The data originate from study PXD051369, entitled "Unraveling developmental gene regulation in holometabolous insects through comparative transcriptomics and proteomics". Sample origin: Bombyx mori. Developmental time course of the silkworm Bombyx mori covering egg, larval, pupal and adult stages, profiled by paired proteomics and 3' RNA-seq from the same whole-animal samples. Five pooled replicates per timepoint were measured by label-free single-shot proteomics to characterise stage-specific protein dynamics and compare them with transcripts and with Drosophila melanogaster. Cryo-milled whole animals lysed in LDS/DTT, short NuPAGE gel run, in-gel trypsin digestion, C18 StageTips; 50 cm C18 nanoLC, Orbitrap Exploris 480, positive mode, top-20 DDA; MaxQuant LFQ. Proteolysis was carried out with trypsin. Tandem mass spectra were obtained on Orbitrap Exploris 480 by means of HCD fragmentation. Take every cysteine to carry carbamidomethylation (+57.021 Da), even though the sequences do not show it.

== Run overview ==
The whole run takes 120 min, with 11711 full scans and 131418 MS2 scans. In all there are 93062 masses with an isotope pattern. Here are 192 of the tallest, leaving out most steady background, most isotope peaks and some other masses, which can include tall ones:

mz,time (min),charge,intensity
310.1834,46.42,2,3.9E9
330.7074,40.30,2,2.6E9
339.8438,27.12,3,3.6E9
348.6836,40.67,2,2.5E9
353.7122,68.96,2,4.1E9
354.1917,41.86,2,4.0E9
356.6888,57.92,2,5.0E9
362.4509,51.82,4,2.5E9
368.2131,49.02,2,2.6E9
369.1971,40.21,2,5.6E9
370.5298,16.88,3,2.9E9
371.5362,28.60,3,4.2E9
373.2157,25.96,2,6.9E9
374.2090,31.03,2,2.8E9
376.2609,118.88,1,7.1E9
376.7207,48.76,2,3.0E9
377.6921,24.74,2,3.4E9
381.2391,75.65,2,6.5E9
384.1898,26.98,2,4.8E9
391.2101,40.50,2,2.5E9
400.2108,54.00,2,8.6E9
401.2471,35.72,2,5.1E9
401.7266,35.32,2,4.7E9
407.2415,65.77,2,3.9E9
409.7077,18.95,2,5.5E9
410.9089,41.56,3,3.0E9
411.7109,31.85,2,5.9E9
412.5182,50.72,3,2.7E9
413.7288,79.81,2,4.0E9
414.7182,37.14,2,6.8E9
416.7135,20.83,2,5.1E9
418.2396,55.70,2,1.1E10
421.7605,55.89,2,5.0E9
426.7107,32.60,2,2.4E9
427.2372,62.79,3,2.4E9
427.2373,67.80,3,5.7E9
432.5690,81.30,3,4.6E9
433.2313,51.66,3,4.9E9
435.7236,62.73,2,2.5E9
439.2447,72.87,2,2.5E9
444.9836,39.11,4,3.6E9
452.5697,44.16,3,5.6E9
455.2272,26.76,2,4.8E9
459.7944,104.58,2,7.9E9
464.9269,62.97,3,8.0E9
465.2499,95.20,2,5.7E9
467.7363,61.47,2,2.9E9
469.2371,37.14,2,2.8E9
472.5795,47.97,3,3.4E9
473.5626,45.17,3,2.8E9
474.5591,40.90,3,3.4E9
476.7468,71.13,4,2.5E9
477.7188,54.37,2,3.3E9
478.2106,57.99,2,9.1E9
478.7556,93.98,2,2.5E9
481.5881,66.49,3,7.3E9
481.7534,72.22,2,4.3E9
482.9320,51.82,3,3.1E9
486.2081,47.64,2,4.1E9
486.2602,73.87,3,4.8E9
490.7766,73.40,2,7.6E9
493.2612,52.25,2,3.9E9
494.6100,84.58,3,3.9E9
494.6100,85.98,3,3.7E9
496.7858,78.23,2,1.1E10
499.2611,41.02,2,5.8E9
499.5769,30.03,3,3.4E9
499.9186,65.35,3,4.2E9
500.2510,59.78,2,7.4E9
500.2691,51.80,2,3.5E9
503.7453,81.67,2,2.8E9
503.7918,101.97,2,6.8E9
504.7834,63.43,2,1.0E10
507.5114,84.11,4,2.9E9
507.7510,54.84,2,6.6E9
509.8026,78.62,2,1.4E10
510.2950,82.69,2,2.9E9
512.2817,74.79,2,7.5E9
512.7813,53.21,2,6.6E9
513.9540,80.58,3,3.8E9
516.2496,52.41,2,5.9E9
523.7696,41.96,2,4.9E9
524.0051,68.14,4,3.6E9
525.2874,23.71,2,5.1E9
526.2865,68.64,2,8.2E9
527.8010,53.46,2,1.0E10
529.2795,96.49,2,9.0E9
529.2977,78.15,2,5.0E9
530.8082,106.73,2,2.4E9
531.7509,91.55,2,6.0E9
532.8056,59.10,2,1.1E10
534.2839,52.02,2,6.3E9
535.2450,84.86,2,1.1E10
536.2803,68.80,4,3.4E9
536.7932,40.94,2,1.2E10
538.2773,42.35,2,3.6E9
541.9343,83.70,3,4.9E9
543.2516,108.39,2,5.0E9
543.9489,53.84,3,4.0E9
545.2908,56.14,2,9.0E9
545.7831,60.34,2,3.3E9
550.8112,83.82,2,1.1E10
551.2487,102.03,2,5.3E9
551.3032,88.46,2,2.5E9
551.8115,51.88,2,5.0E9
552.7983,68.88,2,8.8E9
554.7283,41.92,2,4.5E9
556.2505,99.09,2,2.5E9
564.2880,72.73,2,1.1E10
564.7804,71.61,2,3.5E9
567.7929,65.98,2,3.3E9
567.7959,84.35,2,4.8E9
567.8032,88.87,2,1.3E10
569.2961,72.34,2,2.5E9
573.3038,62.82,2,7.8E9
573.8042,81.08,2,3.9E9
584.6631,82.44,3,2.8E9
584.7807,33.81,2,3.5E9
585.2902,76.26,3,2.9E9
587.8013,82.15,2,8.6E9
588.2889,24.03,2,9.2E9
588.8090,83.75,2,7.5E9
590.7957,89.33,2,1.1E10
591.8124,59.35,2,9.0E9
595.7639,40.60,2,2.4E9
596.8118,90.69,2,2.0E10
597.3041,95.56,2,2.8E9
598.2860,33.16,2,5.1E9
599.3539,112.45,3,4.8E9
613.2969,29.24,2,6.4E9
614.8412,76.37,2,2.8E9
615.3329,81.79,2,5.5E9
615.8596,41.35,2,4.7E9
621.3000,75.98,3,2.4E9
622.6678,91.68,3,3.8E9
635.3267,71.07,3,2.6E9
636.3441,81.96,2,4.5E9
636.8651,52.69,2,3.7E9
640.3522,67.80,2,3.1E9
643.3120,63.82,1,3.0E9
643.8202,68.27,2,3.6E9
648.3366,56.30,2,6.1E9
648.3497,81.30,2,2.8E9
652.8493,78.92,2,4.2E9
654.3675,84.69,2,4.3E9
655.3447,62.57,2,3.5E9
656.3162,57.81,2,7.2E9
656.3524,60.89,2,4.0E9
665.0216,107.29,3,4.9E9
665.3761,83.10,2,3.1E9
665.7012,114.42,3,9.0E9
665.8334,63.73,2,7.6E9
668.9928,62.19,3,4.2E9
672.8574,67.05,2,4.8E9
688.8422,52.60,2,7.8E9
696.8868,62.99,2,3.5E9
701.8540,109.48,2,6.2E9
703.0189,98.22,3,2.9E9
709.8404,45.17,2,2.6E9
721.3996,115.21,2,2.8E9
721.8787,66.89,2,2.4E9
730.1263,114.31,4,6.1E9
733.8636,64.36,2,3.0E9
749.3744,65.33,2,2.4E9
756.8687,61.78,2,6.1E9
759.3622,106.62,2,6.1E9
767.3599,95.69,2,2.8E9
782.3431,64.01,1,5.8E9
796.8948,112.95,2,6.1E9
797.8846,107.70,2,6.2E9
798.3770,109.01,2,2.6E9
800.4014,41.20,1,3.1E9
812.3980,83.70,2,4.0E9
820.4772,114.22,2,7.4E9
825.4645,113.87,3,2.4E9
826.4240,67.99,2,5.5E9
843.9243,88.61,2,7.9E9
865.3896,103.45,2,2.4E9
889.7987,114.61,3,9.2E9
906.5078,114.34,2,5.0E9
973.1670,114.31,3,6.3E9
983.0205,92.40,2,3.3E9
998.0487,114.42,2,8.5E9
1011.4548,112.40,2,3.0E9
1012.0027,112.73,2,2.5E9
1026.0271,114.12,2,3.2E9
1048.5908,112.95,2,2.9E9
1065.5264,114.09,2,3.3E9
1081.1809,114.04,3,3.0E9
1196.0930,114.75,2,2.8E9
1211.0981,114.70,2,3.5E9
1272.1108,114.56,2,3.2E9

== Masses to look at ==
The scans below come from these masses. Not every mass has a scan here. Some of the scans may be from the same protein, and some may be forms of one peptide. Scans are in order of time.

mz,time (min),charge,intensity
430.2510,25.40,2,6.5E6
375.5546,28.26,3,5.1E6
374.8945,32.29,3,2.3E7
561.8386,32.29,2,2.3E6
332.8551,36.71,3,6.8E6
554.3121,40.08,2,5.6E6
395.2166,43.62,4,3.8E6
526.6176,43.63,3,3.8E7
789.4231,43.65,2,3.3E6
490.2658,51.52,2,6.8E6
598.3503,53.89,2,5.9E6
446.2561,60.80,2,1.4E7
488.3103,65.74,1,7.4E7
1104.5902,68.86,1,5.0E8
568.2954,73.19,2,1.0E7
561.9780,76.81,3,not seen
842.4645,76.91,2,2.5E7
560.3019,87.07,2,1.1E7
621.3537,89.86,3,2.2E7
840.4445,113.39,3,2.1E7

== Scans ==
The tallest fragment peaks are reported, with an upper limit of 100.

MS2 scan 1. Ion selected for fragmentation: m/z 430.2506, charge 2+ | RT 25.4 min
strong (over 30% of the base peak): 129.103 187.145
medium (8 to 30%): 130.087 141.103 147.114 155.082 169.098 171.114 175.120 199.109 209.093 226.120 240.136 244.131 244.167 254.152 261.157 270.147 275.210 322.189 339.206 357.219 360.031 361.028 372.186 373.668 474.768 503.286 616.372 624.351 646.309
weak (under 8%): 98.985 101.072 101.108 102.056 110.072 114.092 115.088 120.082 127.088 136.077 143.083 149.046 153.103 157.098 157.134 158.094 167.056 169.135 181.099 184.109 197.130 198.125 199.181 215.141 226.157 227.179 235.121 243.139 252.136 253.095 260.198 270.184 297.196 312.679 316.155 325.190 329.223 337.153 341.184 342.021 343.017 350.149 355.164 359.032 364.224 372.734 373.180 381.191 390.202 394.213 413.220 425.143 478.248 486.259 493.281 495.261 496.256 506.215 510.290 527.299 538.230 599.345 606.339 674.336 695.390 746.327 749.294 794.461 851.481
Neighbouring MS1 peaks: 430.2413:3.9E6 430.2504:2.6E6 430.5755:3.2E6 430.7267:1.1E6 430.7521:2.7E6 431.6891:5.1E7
Top hit: DKLLENK
P(correct): 99%
Annotated peaks:
101.108  K immonium
102.056  E immonium
129.103  y1-H2O
130.087  y1-NH3
147.114  y1
226.120  b2-H2O
243.139  y4-H2O++
244.131  b2
261.157  y2
329.223  a3
339.206  b3-H2O
357.219  b3
364.224  y6-NH3++
372.734  y6++
390.202  y3
486.259  y4-NH3
503.286  y4
599.345  b5
616.372  y5

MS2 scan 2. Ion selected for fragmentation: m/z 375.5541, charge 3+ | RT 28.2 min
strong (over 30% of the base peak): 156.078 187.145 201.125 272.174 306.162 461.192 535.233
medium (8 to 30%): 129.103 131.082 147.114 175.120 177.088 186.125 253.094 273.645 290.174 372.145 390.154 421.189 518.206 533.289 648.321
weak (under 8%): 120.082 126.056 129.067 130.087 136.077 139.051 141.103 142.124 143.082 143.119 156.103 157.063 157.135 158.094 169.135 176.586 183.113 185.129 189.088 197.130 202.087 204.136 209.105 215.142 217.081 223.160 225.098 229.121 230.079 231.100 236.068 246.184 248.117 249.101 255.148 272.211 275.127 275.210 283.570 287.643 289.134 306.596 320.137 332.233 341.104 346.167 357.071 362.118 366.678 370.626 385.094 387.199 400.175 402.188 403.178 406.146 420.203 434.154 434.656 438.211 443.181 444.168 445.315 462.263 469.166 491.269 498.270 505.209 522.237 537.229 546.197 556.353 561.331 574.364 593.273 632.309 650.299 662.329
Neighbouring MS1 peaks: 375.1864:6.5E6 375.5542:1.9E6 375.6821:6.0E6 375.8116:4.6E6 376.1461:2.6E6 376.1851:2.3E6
Top hit: QHATIEIGKK
P(correct): 90%
Annotated peaks:
129.103  y1-H2O
130.087  y1-NH3
147.114  y1
223.160  y4++
248.117  b2-H2O
249.101  b2-NH3
275.210  y2
320.137  b3-NH3
332.233  y3
420.203  b4-H2O
421.189  b4-NH3
438.211  b4
445.315  y4
533.289  b5-H2O
556.353  y5-H2O
574.364  y5
662.329  b6-H2O

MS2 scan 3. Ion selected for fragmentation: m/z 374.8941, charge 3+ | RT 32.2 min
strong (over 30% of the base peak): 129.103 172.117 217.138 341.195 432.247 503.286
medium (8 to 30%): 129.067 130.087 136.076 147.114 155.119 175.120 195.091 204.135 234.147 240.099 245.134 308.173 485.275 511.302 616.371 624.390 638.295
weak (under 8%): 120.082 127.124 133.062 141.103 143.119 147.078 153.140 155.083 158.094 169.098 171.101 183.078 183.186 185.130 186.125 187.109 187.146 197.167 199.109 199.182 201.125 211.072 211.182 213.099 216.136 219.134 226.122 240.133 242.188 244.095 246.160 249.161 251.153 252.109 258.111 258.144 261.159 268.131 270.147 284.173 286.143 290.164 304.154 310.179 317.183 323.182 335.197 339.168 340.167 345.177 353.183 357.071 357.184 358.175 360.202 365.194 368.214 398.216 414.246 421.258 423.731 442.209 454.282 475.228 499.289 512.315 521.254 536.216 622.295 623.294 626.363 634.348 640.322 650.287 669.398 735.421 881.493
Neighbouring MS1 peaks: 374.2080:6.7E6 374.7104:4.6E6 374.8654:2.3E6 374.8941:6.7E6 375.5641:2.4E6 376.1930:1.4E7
Top hit: LKEQLGIHGK
P(correct): 99%
Annotated peaks:
129.103  y1-H2O
130.087  y1-NH3
147.114  y1
171.101  y3++
186.125  y2-H2O
187.109  y2-NH3
204.135  y2
242.188  b2
308.173  internal GIH
341.195  y3
365.194  internal GIHG
368.214  y7-NH3++
421.258  internal LGIH
432.247  y8-H2O++
454.282  y4
499.289  b4
511.302  y5
624.390  y6
669.398  b6
735.421  y7-NH3
881.493  y8

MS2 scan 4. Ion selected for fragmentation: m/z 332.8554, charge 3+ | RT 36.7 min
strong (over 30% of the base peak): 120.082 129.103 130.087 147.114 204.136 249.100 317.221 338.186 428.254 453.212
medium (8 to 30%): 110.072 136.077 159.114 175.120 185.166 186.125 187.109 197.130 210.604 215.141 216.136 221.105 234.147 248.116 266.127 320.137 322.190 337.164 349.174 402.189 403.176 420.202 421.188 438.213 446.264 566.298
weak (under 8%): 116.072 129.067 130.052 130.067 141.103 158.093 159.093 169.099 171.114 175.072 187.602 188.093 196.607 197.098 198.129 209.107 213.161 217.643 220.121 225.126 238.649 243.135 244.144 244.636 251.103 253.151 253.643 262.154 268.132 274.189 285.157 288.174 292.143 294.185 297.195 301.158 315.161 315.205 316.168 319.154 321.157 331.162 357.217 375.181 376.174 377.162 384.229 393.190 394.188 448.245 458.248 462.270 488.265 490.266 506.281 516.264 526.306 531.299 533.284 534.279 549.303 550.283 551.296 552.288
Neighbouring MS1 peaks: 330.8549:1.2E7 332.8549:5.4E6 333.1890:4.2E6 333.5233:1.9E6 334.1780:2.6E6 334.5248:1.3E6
Compared with scan 2, the neutral mass is about 128.10 Da lighter. Recurring here: that scan's b4 and y1. Shifted by that mass, divided by the ion's charge: scan 2's y3 to 204.136 (y2 here), y4 to 317.221 (y3 here), y4++ to 159.114 (y3++ here), y5 to 446.264 (y4 here).
Top hit: QHATIEIGK
P(correct): 99%
Annotated peaks:
110.072  H immonium
129.103  y1-H2O
130.087  y1-NH3
147.114  y1
159.114  y3++
171.114  internal IG
186.125  y2-H2O
187.109  y2-NH3
197.130  internal TI-H2O
204.136  y2
209.107  internal HA
210.604  b4-H2O++
215.141  internal TI
225.126  internal IE-H2O
243.135  internal IE
248.116  b2-H2O
249.100  b2-NH3
266.127  b2
317.221  y3
319.154  b3-H2O
320.137  b3-NH3
322.190  y6-NH3++
337.164  b3
357.217  y7-H2O++
420.202  b4-H2O
421.188  b4-NH3
428.254  y4-H2O
438.213  b4
446.264  y4
533.284  b5-H2O
551.296  b5
Likely interfering peptide: SKVFSVDSK (3+), giving b2 216.136, y2 234.147, b3 315.205, y3 349.174, y4 448.245, b5 549.303

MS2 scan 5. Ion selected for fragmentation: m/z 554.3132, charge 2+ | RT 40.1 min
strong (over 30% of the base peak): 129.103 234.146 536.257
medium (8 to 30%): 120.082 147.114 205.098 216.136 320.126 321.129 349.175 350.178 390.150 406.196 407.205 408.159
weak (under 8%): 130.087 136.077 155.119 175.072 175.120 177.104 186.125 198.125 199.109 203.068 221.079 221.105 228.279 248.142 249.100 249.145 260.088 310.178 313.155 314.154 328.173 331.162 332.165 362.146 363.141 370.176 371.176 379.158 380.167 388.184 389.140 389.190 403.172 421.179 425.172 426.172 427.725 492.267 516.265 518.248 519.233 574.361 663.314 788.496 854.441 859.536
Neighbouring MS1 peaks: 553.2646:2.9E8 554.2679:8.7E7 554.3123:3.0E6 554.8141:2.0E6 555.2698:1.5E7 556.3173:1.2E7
Top hit: [-17.0265]-QHATIEIGKK
P(correct): 90%
Annotated peaks:
129.103  y1-H2O
130.087  y1-NH3
147.114  y1
221.105  a2
249.100  b2
332.165  b6++
403.172  b4-H2O
516.265  b5-H2O
574.361  y5
663.314  b6
788.496  y7
859.536  y8

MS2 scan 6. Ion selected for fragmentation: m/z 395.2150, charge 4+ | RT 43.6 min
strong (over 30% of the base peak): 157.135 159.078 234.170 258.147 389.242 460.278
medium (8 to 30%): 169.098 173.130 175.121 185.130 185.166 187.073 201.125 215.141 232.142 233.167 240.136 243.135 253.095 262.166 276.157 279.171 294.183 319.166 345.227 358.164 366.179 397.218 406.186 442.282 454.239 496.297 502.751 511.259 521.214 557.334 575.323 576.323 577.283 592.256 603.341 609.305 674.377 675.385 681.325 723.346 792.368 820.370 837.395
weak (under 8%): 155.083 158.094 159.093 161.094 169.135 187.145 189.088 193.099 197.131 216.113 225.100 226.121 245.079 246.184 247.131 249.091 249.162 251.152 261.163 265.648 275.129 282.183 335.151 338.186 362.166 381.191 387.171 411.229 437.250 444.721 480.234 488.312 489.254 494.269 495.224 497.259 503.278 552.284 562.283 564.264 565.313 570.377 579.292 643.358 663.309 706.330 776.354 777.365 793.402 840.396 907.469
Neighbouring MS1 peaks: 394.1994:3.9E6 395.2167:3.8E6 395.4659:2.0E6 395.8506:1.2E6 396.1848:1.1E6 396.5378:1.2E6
Top hit: AIKDHLDNNPALEK
P(correct): 99%
Annotated peaks:
157.135  a2
185.130  b2
258.147  y2-H2O
276.157  y2
279.171  y5++
282.183  internal PAL
366.179  internal DHL
381.191  internal KDH
389.242  y3
397.218  b7++
411.229  b4-NH3
454.239  b8++
460.278  y4
502.751  b9-NH3++
511.259  b9++
557.334  y5
565.313  b5
907.469  b8

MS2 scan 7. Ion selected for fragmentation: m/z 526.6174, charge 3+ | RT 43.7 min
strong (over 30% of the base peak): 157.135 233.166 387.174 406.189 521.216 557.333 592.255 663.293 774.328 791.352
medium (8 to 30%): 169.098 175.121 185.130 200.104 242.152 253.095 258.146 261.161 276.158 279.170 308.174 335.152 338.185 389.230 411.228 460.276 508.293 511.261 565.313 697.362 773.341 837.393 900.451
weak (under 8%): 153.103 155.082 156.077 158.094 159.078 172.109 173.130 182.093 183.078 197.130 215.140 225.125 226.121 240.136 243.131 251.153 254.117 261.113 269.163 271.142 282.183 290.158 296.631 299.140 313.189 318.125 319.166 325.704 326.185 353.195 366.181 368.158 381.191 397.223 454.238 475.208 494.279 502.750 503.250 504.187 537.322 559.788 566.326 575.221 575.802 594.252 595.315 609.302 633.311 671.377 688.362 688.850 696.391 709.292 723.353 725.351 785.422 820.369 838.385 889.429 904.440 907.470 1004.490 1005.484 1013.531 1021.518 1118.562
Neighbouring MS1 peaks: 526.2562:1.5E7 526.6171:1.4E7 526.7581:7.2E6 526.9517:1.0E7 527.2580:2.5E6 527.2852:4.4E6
Same neutral mass as scan 6, at another charge and at about the same time. Recurring here: scan 6's b5, b8, b8++, b9++, y2, y4, y5 and y5++.
Top hit: AIKDHLDNNPALEK
P(correct): 99%
Annotated peaks:
157.135  a2
185.130  b2
258.146  y2-H2O
276.158  y2
279.170  y5++
282.183  internal PAL
366.181  internal DHL
381.191  internal KDH
411.228  b4-NH3
454.238  b8++
460.276  y4
494.279  internal IKDH
502.750  b9-NH3++
511.261  b9++
557.333  y5
559.788  b10++
565.313  b5
575.802  y10++
633.311  y11++
671.377  y6
688.362  y12-H2O++
688.850  y12-NH3++
697.362  y12++
785.422  y7
900.451  y8
907.470  b8
1004.490  b9-NH3
1013.531  y9
1021.518  b9
1118.562  b10

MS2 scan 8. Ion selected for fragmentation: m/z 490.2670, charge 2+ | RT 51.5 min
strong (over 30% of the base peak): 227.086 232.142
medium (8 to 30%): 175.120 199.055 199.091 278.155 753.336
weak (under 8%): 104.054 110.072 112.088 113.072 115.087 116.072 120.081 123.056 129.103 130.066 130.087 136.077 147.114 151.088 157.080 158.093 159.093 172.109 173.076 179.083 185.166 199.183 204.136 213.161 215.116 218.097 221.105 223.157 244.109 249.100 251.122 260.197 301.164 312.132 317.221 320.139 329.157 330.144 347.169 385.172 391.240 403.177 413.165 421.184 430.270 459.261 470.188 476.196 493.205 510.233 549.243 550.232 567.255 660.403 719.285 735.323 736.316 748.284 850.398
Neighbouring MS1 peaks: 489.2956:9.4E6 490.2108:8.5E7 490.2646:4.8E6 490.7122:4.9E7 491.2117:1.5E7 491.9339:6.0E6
Relative to scan 4, this peptide measures about 17.02 Da lighter. The peaks in common include scan 4's y1, y2 and y3. Moved by the same mass: scan 4's b2 to 249.100, b3 to 320.139, b4 to 421.184.
Top hit: [-17.0265]-QHATIEIGK
P(correct): 90%
Annotated peaks:
110.072  H immonium
129.103  y1-H2O
130.087  y1-NH3
147.114  y1
204.136  y2
221.105  a2
249.100  b2
317.221  y3
320.139  b3
403.177  b4-H2O
421.184  b4
660.403  y6

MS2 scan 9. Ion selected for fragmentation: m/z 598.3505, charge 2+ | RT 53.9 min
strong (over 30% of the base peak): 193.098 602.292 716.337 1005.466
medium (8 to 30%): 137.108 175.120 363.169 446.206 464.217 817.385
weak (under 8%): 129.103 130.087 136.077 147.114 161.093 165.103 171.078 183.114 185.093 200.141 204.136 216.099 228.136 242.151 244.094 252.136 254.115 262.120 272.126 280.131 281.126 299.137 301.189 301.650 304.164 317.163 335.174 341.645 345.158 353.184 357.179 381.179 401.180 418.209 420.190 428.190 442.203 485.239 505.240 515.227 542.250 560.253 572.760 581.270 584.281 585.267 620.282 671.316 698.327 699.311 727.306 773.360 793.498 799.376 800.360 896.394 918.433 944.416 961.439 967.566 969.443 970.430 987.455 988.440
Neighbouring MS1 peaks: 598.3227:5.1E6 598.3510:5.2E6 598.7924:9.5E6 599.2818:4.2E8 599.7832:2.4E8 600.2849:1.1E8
Top hit: none found

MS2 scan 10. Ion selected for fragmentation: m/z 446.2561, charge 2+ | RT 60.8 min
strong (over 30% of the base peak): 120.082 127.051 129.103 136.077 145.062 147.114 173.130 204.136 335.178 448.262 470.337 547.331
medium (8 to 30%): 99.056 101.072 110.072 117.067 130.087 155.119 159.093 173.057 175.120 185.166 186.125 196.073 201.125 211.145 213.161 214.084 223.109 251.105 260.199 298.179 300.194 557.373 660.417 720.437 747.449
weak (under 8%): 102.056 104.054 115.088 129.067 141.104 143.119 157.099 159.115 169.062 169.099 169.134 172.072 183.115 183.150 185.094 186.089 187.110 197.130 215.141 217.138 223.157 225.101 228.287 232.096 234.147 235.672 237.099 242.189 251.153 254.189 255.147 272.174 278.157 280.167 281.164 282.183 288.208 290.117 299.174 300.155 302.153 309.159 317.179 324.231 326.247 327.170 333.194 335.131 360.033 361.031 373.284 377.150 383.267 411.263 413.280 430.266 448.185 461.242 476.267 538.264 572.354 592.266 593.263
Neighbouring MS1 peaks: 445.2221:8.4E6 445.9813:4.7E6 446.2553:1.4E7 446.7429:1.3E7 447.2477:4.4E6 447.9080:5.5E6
Top hit: GSSIVLMGK
P(correct): 99%
Annotated peaks:
104.054  M immonium
117.067  a2
127.051  b2-H2O
129.103  y1-H2O
130.087  y1-NH3
145.062  b2
147.114  y1
186.125  y2-H2O
187.110  y2-NH3
204.136  y2
214.084  b3-H2O
232.096  b3
282.183  internal SIV-H2O
300.194  internal SIV
302.153  internal LMG
326.247  internal IVL
327.170  b4-H2O
335.178  y3
413.280  internal SIVL
448.262  y4
547.331  y5
660.417  y6
747.449  y7

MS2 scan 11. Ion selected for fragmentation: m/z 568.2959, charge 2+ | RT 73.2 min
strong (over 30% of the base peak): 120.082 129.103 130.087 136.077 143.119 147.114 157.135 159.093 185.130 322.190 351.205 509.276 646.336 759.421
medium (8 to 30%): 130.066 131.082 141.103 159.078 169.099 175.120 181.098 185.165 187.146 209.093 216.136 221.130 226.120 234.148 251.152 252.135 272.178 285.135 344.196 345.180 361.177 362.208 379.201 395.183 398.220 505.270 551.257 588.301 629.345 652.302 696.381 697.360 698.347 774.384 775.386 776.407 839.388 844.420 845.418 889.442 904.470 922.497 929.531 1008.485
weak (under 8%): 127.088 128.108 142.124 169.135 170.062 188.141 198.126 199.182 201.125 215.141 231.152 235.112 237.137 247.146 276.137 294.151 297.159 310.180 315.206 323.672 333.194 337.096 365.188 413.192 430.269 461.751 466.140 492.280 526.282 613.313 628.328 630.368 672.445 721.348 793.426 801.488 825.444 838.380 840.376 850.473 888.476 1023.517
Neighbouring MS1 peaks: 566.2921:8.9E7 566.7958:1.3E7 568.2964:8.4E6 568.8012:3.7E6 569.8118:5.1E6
Top hit: IAIWTADAM[+15.9949]K
P(correct): 90%
Annotated peaks:
129.103  y1-H2O
130.087  y1-NH3
147.114  y1
157.135  a2
159.093  W immonium
185.130  b2
294.151  y2
365.188  y3
551.257  y5
588.301  y6-CH4SO
652.302  y6
774.384  y7-CH4SO
838.380  y7

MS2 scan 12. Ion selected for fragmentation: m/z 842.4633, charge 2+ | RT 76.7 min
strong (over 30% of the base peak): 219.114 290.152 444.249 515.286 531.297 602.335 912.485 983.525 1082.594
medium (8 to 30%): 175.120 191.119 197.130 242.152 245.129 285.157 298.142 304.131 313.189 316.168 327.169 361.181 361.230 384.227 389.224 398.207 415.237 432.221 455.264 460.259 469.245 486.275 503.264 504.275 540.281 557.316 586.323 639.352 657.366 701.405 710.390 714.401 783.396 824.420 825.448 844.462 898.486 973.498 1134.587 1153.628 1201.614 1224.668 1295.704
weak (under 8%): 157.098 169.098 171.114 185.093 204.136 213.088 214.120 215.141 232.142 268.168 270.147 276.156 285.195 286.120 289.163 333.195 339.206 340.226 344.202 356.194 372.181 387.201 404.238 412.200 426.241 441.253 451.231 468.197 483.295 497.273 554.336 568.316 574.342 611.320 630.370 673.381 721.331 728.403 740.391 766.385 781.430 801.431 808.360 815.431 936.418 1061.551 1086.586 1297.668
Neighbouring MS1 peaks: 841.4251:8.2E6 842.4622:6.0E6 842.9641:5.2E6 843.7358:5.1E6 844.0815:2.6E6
Top hit: FAAVAAAVAPSAAAAPAEK
P(correct): 99%
Annotated peaks:
157.098  internal PS-CO
169.098  internal AP
171.114  internal AV
185.093  internal PS
191.119  a2
214.120  internal AAA
219.114  b2
242.152  internal AAV
268.168  internal VAP
276.156  y2
285.157  internal AAAA
290.152  b3
298.142  internal PAE
313.189  internal AAVA
327.169  internal APSA
339.206  internal AVAP
389.224  b4
398.207  internal PSAAA
426.241  y4-H2O
444.249  y4
460.259  b5
469.245  internal PSAAAA
497.273  y5-H2O
515.286  y5
531.297  b6
568.316  y6-H2O
574.342  a7
586.323  y6
602.335  b7
639.352  y7-H2O
657.366  y7
701.405  b8
710.390  y8-H2O
728.403  y8
815.431  y9
912.485  y10
983.525  y11
1082.594  y12
1153.628  y13
1224.668  y14
1295.704  y15

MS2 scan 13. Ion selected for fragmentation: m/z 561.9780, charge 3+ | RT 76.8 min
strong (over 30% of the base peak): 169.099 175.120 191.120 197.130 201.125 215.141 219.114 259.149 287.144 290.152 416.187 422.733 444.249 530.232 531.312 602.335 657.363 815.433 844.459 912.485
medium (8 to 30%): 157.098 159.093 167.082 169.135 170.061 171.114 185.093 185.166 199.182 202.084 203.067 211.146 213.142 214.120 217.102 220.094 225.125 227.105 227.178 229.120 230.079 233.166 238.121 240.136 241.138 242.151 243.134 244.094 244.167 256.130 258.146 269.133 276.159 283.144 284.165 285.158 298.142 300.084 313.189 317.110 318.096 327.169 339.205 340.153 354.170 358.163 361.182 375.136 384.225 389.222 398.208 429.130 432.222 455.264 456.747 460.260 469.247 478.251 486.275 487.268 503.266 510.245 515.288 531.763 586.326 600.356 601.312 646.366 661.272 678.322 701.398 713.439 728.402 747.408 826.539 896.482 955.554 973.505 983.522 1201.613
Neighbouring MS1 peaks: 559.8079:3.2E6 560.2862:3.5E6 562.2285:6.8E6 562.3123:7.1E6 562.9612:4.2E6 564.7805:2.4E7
The same neutral mass as scan 12, in a different charge state and at about the same time. Shared peaks include scan 12's y4, y5, y6, y7, y8, y9, y10 and y11.
Top hit: FAAVAAAVAPSAAAAPAEK
P(correct): 99%
Annotated peaks:
191.120  a2
214.120  internal AAA
219.114  b2
238.121  internal APS-H2O
240.136  internal AAP
242.151  internal AAV
256.130  internal APS
258.146  y5++
276.159  y2
285.158  internal AAAA
290.152  b3
313.189  internal AAVA
327.169  internal APSA
339.205  internal AVAP
389.222  b4
398.208  internal PSAAA
444.249  y4
456.747  y10++
460.260  b5
469.247  internal PSAAAA
515.288  y5
586.326  y6
602.335  b7
657.363  y7
701.398  b8
728.402  y8
815.433  y9
912.485  y10
983.522  y11
Likely interfering peptide: APELLLQSPR (2+), giving b2 169.099, y1 175.120, b3 298.142, y4 487.268, y5 600.356, y6 713.439

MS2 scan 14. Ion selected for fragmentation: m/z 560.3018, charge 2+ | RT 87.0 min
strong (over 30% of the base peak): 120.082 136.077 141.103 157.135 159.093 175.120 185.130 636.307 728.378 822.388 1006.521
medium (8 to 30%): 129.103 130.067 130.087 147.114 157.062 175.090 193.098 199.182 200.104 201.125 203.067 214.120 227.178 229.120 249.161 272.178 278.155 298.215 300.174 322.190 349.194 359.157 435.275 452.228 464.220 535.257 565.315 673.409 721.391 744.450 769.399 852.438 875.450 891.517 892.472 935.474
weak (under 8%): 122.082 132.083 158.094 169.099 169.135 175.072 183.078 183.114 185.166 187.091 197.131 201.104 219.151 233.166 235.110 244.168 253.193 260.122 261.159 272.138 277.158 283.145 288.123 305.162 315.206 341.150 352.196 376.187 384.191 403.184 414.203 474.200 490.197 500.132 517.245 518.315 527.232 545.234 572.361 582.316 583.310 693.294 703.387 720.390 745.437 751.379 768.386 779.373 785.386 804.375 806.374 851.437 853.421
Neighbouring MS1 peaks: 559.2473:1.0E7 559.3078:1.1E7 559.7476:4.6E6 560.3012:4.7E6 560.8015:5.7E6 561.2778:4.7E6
Relative to scan 11, this peptide measures about 15.99 Da lighter. Shared peaks include scan 11's b2 and y1. Shifted by that mass: scan 11's y2 to 278.155, y3 to 349.194, y5 to 535.257, y6 to 636.307, y7 to 822.388.
Top hit: IAIWTADAMK
P(correct): 99%
Annotated peaks:
129.103  y1-H2O
130.087  y1-NH3
147.114  y1
157.135  a2
159.093  W immonium
185.130  b2
278.155  y2
288.123  internal TAD
298.215  b3
349.194  y3
359.157  internal TADA
403.184  y7-NH3++
464.220  y4
474.200  internal WTAD
517.245  y5-H2O
535.257  y5
636.307  y6
804.375  y7-H2O
822.388  y7
935.474  y8

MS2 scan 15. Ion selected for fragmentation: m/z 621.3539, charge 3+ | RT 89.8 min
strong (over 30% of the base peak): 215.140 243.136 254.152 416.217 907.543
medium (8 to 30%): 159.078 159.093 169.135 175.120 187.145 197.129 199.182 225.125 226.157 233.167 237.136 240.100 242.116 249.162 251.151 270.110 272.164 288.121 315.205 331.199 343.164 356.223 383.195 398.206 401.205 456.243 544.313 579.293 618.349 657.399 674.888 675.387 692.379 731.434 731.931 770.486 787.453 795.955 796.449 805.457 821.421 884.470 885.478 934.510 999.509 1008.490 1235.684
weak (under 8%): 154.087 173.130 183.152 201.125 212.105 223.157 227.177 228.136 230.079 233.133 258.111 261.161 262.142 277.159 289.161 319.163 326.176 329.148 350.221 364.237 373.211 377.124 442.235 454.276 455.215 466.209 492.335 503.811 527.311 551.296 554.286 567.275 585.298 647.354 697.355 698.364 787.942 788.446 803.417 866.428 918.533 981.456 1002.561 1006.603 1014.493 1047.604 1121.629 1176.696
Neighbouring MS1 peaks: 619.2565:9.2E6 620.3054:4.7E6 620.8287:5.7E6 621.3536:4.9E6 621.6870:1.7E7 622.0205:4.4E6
Top hit: GTIEIINDVHILKPGDK
P(correct): 99%
Annotated peaks:
159.078  b2
254.152  b3-H2O
262.142  y2
270.110  internal PGD
272.164  b3
319.163  y3
329.148  internal NDV
343.164  internal IND
350.221  internal VHI
356.223  internal IEI
364.237  internal HIL
373.211  a4
383.195  b4-H2O
398.206  y4-H2O
401.205  b4
416.217  y4
442.235  internal INDV
454.276  y8++
466.209  internal NDVH
492.335  internal HILK
503.811  y9++
544.313  y5
618.349  y11++
657.399  y6
674.888  y12++
675.387  y12++ isotope
731.434  y13++
731.931  y13++ isotope
770.486  y7
795.955  y14++
907.543  y8
1006.603  y9
1121.629  y10
1235.684  y11

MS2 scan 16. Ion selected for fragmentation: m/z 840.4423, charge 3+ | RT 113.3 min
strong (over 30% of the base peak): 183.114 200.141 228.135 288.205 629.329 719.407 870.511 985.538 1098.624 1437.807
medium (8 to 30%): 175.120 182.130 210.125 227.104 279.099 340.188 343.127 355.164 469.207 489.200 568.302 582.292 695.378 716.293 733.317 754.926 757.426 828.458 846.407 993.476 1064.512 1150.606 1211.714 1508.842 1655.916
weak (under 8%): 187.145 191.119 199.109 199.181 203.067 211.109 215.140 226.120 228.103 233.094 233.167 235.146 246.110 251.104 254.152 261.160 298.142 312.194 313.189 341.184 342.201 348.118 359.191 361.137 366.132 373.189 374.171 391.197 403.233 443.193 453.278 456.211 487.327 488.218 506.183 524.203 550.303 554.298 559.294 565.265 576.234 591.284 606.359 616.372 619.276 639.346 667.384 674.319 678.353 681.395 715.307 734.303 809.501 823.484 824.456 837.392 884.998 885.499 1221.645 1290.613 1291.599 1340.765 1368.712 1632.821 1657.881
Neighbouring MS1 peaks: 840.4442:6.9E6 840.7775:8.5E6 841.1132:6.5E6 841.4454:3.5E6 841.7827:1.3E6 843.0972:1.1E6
Top hit: QVYDSGTIFAPEILDIKPEDLR
P(correct): 99%
Annotated peaks:
175.120  y1
187.145  internal TI-CO
199.109  internal PE-CO
200.141  a2
203.067  internal DS
210.125  b2-H2O
211.109  b2-NH3
215.140  internal TI
227.104  internal PE
228.135  b2
233.167  internal IF-CO
246.110  internal SGT
251.104  internal YD-CO
261.160  internal IF
279.099  internal YD
288.205  y2
298.142  internal APE
340.188  internal PEI
361.137  internal DSGT
366.132  internal YDS
373.189  b3-H2O
374.171  b3-NH3
391.197  b3
403.233  y3
488.218  b4-H2O
489.200  b4-NH3
568.302  internal PEILD
576.234  b5-NH3
606.359  y10++
629.329  y5
719.407  y12++
733.317  b7-H2O
734.303  b7-NH3
754.926  y13++
757.426  y6
828.458  y14++
846.407  b8-H2O
870.511  y7
884.998  y15++
885.499  y15++ isotope
985.538  y8
993.476  b9-H2O
1064.512  b10-H2O
1098.624  y9
1211.714  y10
1290.613  b12-H2O
1291.599  b12-NH3
1437.807  y12
1508.842  y13
1655.916  y14

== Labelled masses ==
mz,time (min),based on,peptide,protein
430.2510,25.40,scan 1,DKLLENK,RpP0
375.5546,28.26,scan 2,QHATIEIGKK,eIF-4F 25 kDa subunit (Q1HPI1)
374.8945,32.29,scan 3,LKEQLGIHGK,eIF-4F 25 kDa subunit (Q1HPI1)
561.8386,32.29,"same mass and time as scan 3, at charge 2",LKEQLGIHGK,eIF-4F 25 kDa subunit (Q1HPI1)
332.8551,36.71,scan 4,QHATIEIGK,eIF-4F 25 kDa subunit (Q1HPI1)
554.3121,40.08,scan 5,[-17.0265]-QHATIEIGKK,eIF-4F 25 kDa subunit (Q1HPI1)
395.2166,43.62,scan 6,AIKDHLDNNPALEK,RpP0
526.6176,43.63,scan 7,AIKDHLDNNPALEK,RpP0
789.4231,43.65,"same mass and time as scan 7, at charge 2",AIKDHLDNNPALEK,RpP0
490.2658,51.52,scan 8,[-17.0265]-QHATIEIGK,eIF-4F 25 kDa subunit (Q1HPI1)
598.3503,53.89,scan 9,unassigned,-
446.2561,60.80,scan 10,GSSIVLMGK,RpP0
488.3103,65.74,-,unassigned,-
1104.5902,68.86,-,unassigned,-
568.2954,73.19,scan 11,IAIWTADAM[+15.9949]K,eIF-4F 25 kDa subunit (Q1HPI1)
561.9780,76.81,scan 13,FAAVAAAVAPSAAAAPAEK,RpP0
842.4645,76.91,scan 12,FAAVAAAVAPSAAAAPAEK,RpP0
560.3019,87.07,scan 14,IAIWTADAMK,eIF-4F 25 kDa subunit (Q1HPI1)
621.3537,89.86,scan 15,GTIEIINDVHILKPGDK,RpP0
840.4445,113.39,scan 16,QVYDSGTIFAPEILDIKPEDLR,RpP0

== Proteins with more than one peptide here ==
- Scans 1, 6, 7, 10, 12, 13, 15 and 16: 6 peptides of 60S acidic ribosomal protein P0 (RpP0, Q5UAU1). These scans cover residues 49-57, 64-77, 100-106, 150-166, 191-212 and 275-293 of its 316 residues.
- Scans 2, 3, 4, 5, 8, 11 and 14: 4 peptides of eIF-4F 25 kDa subunit (732913, Q1HPI1). These scans cover residues 158-187 of its 210 residues.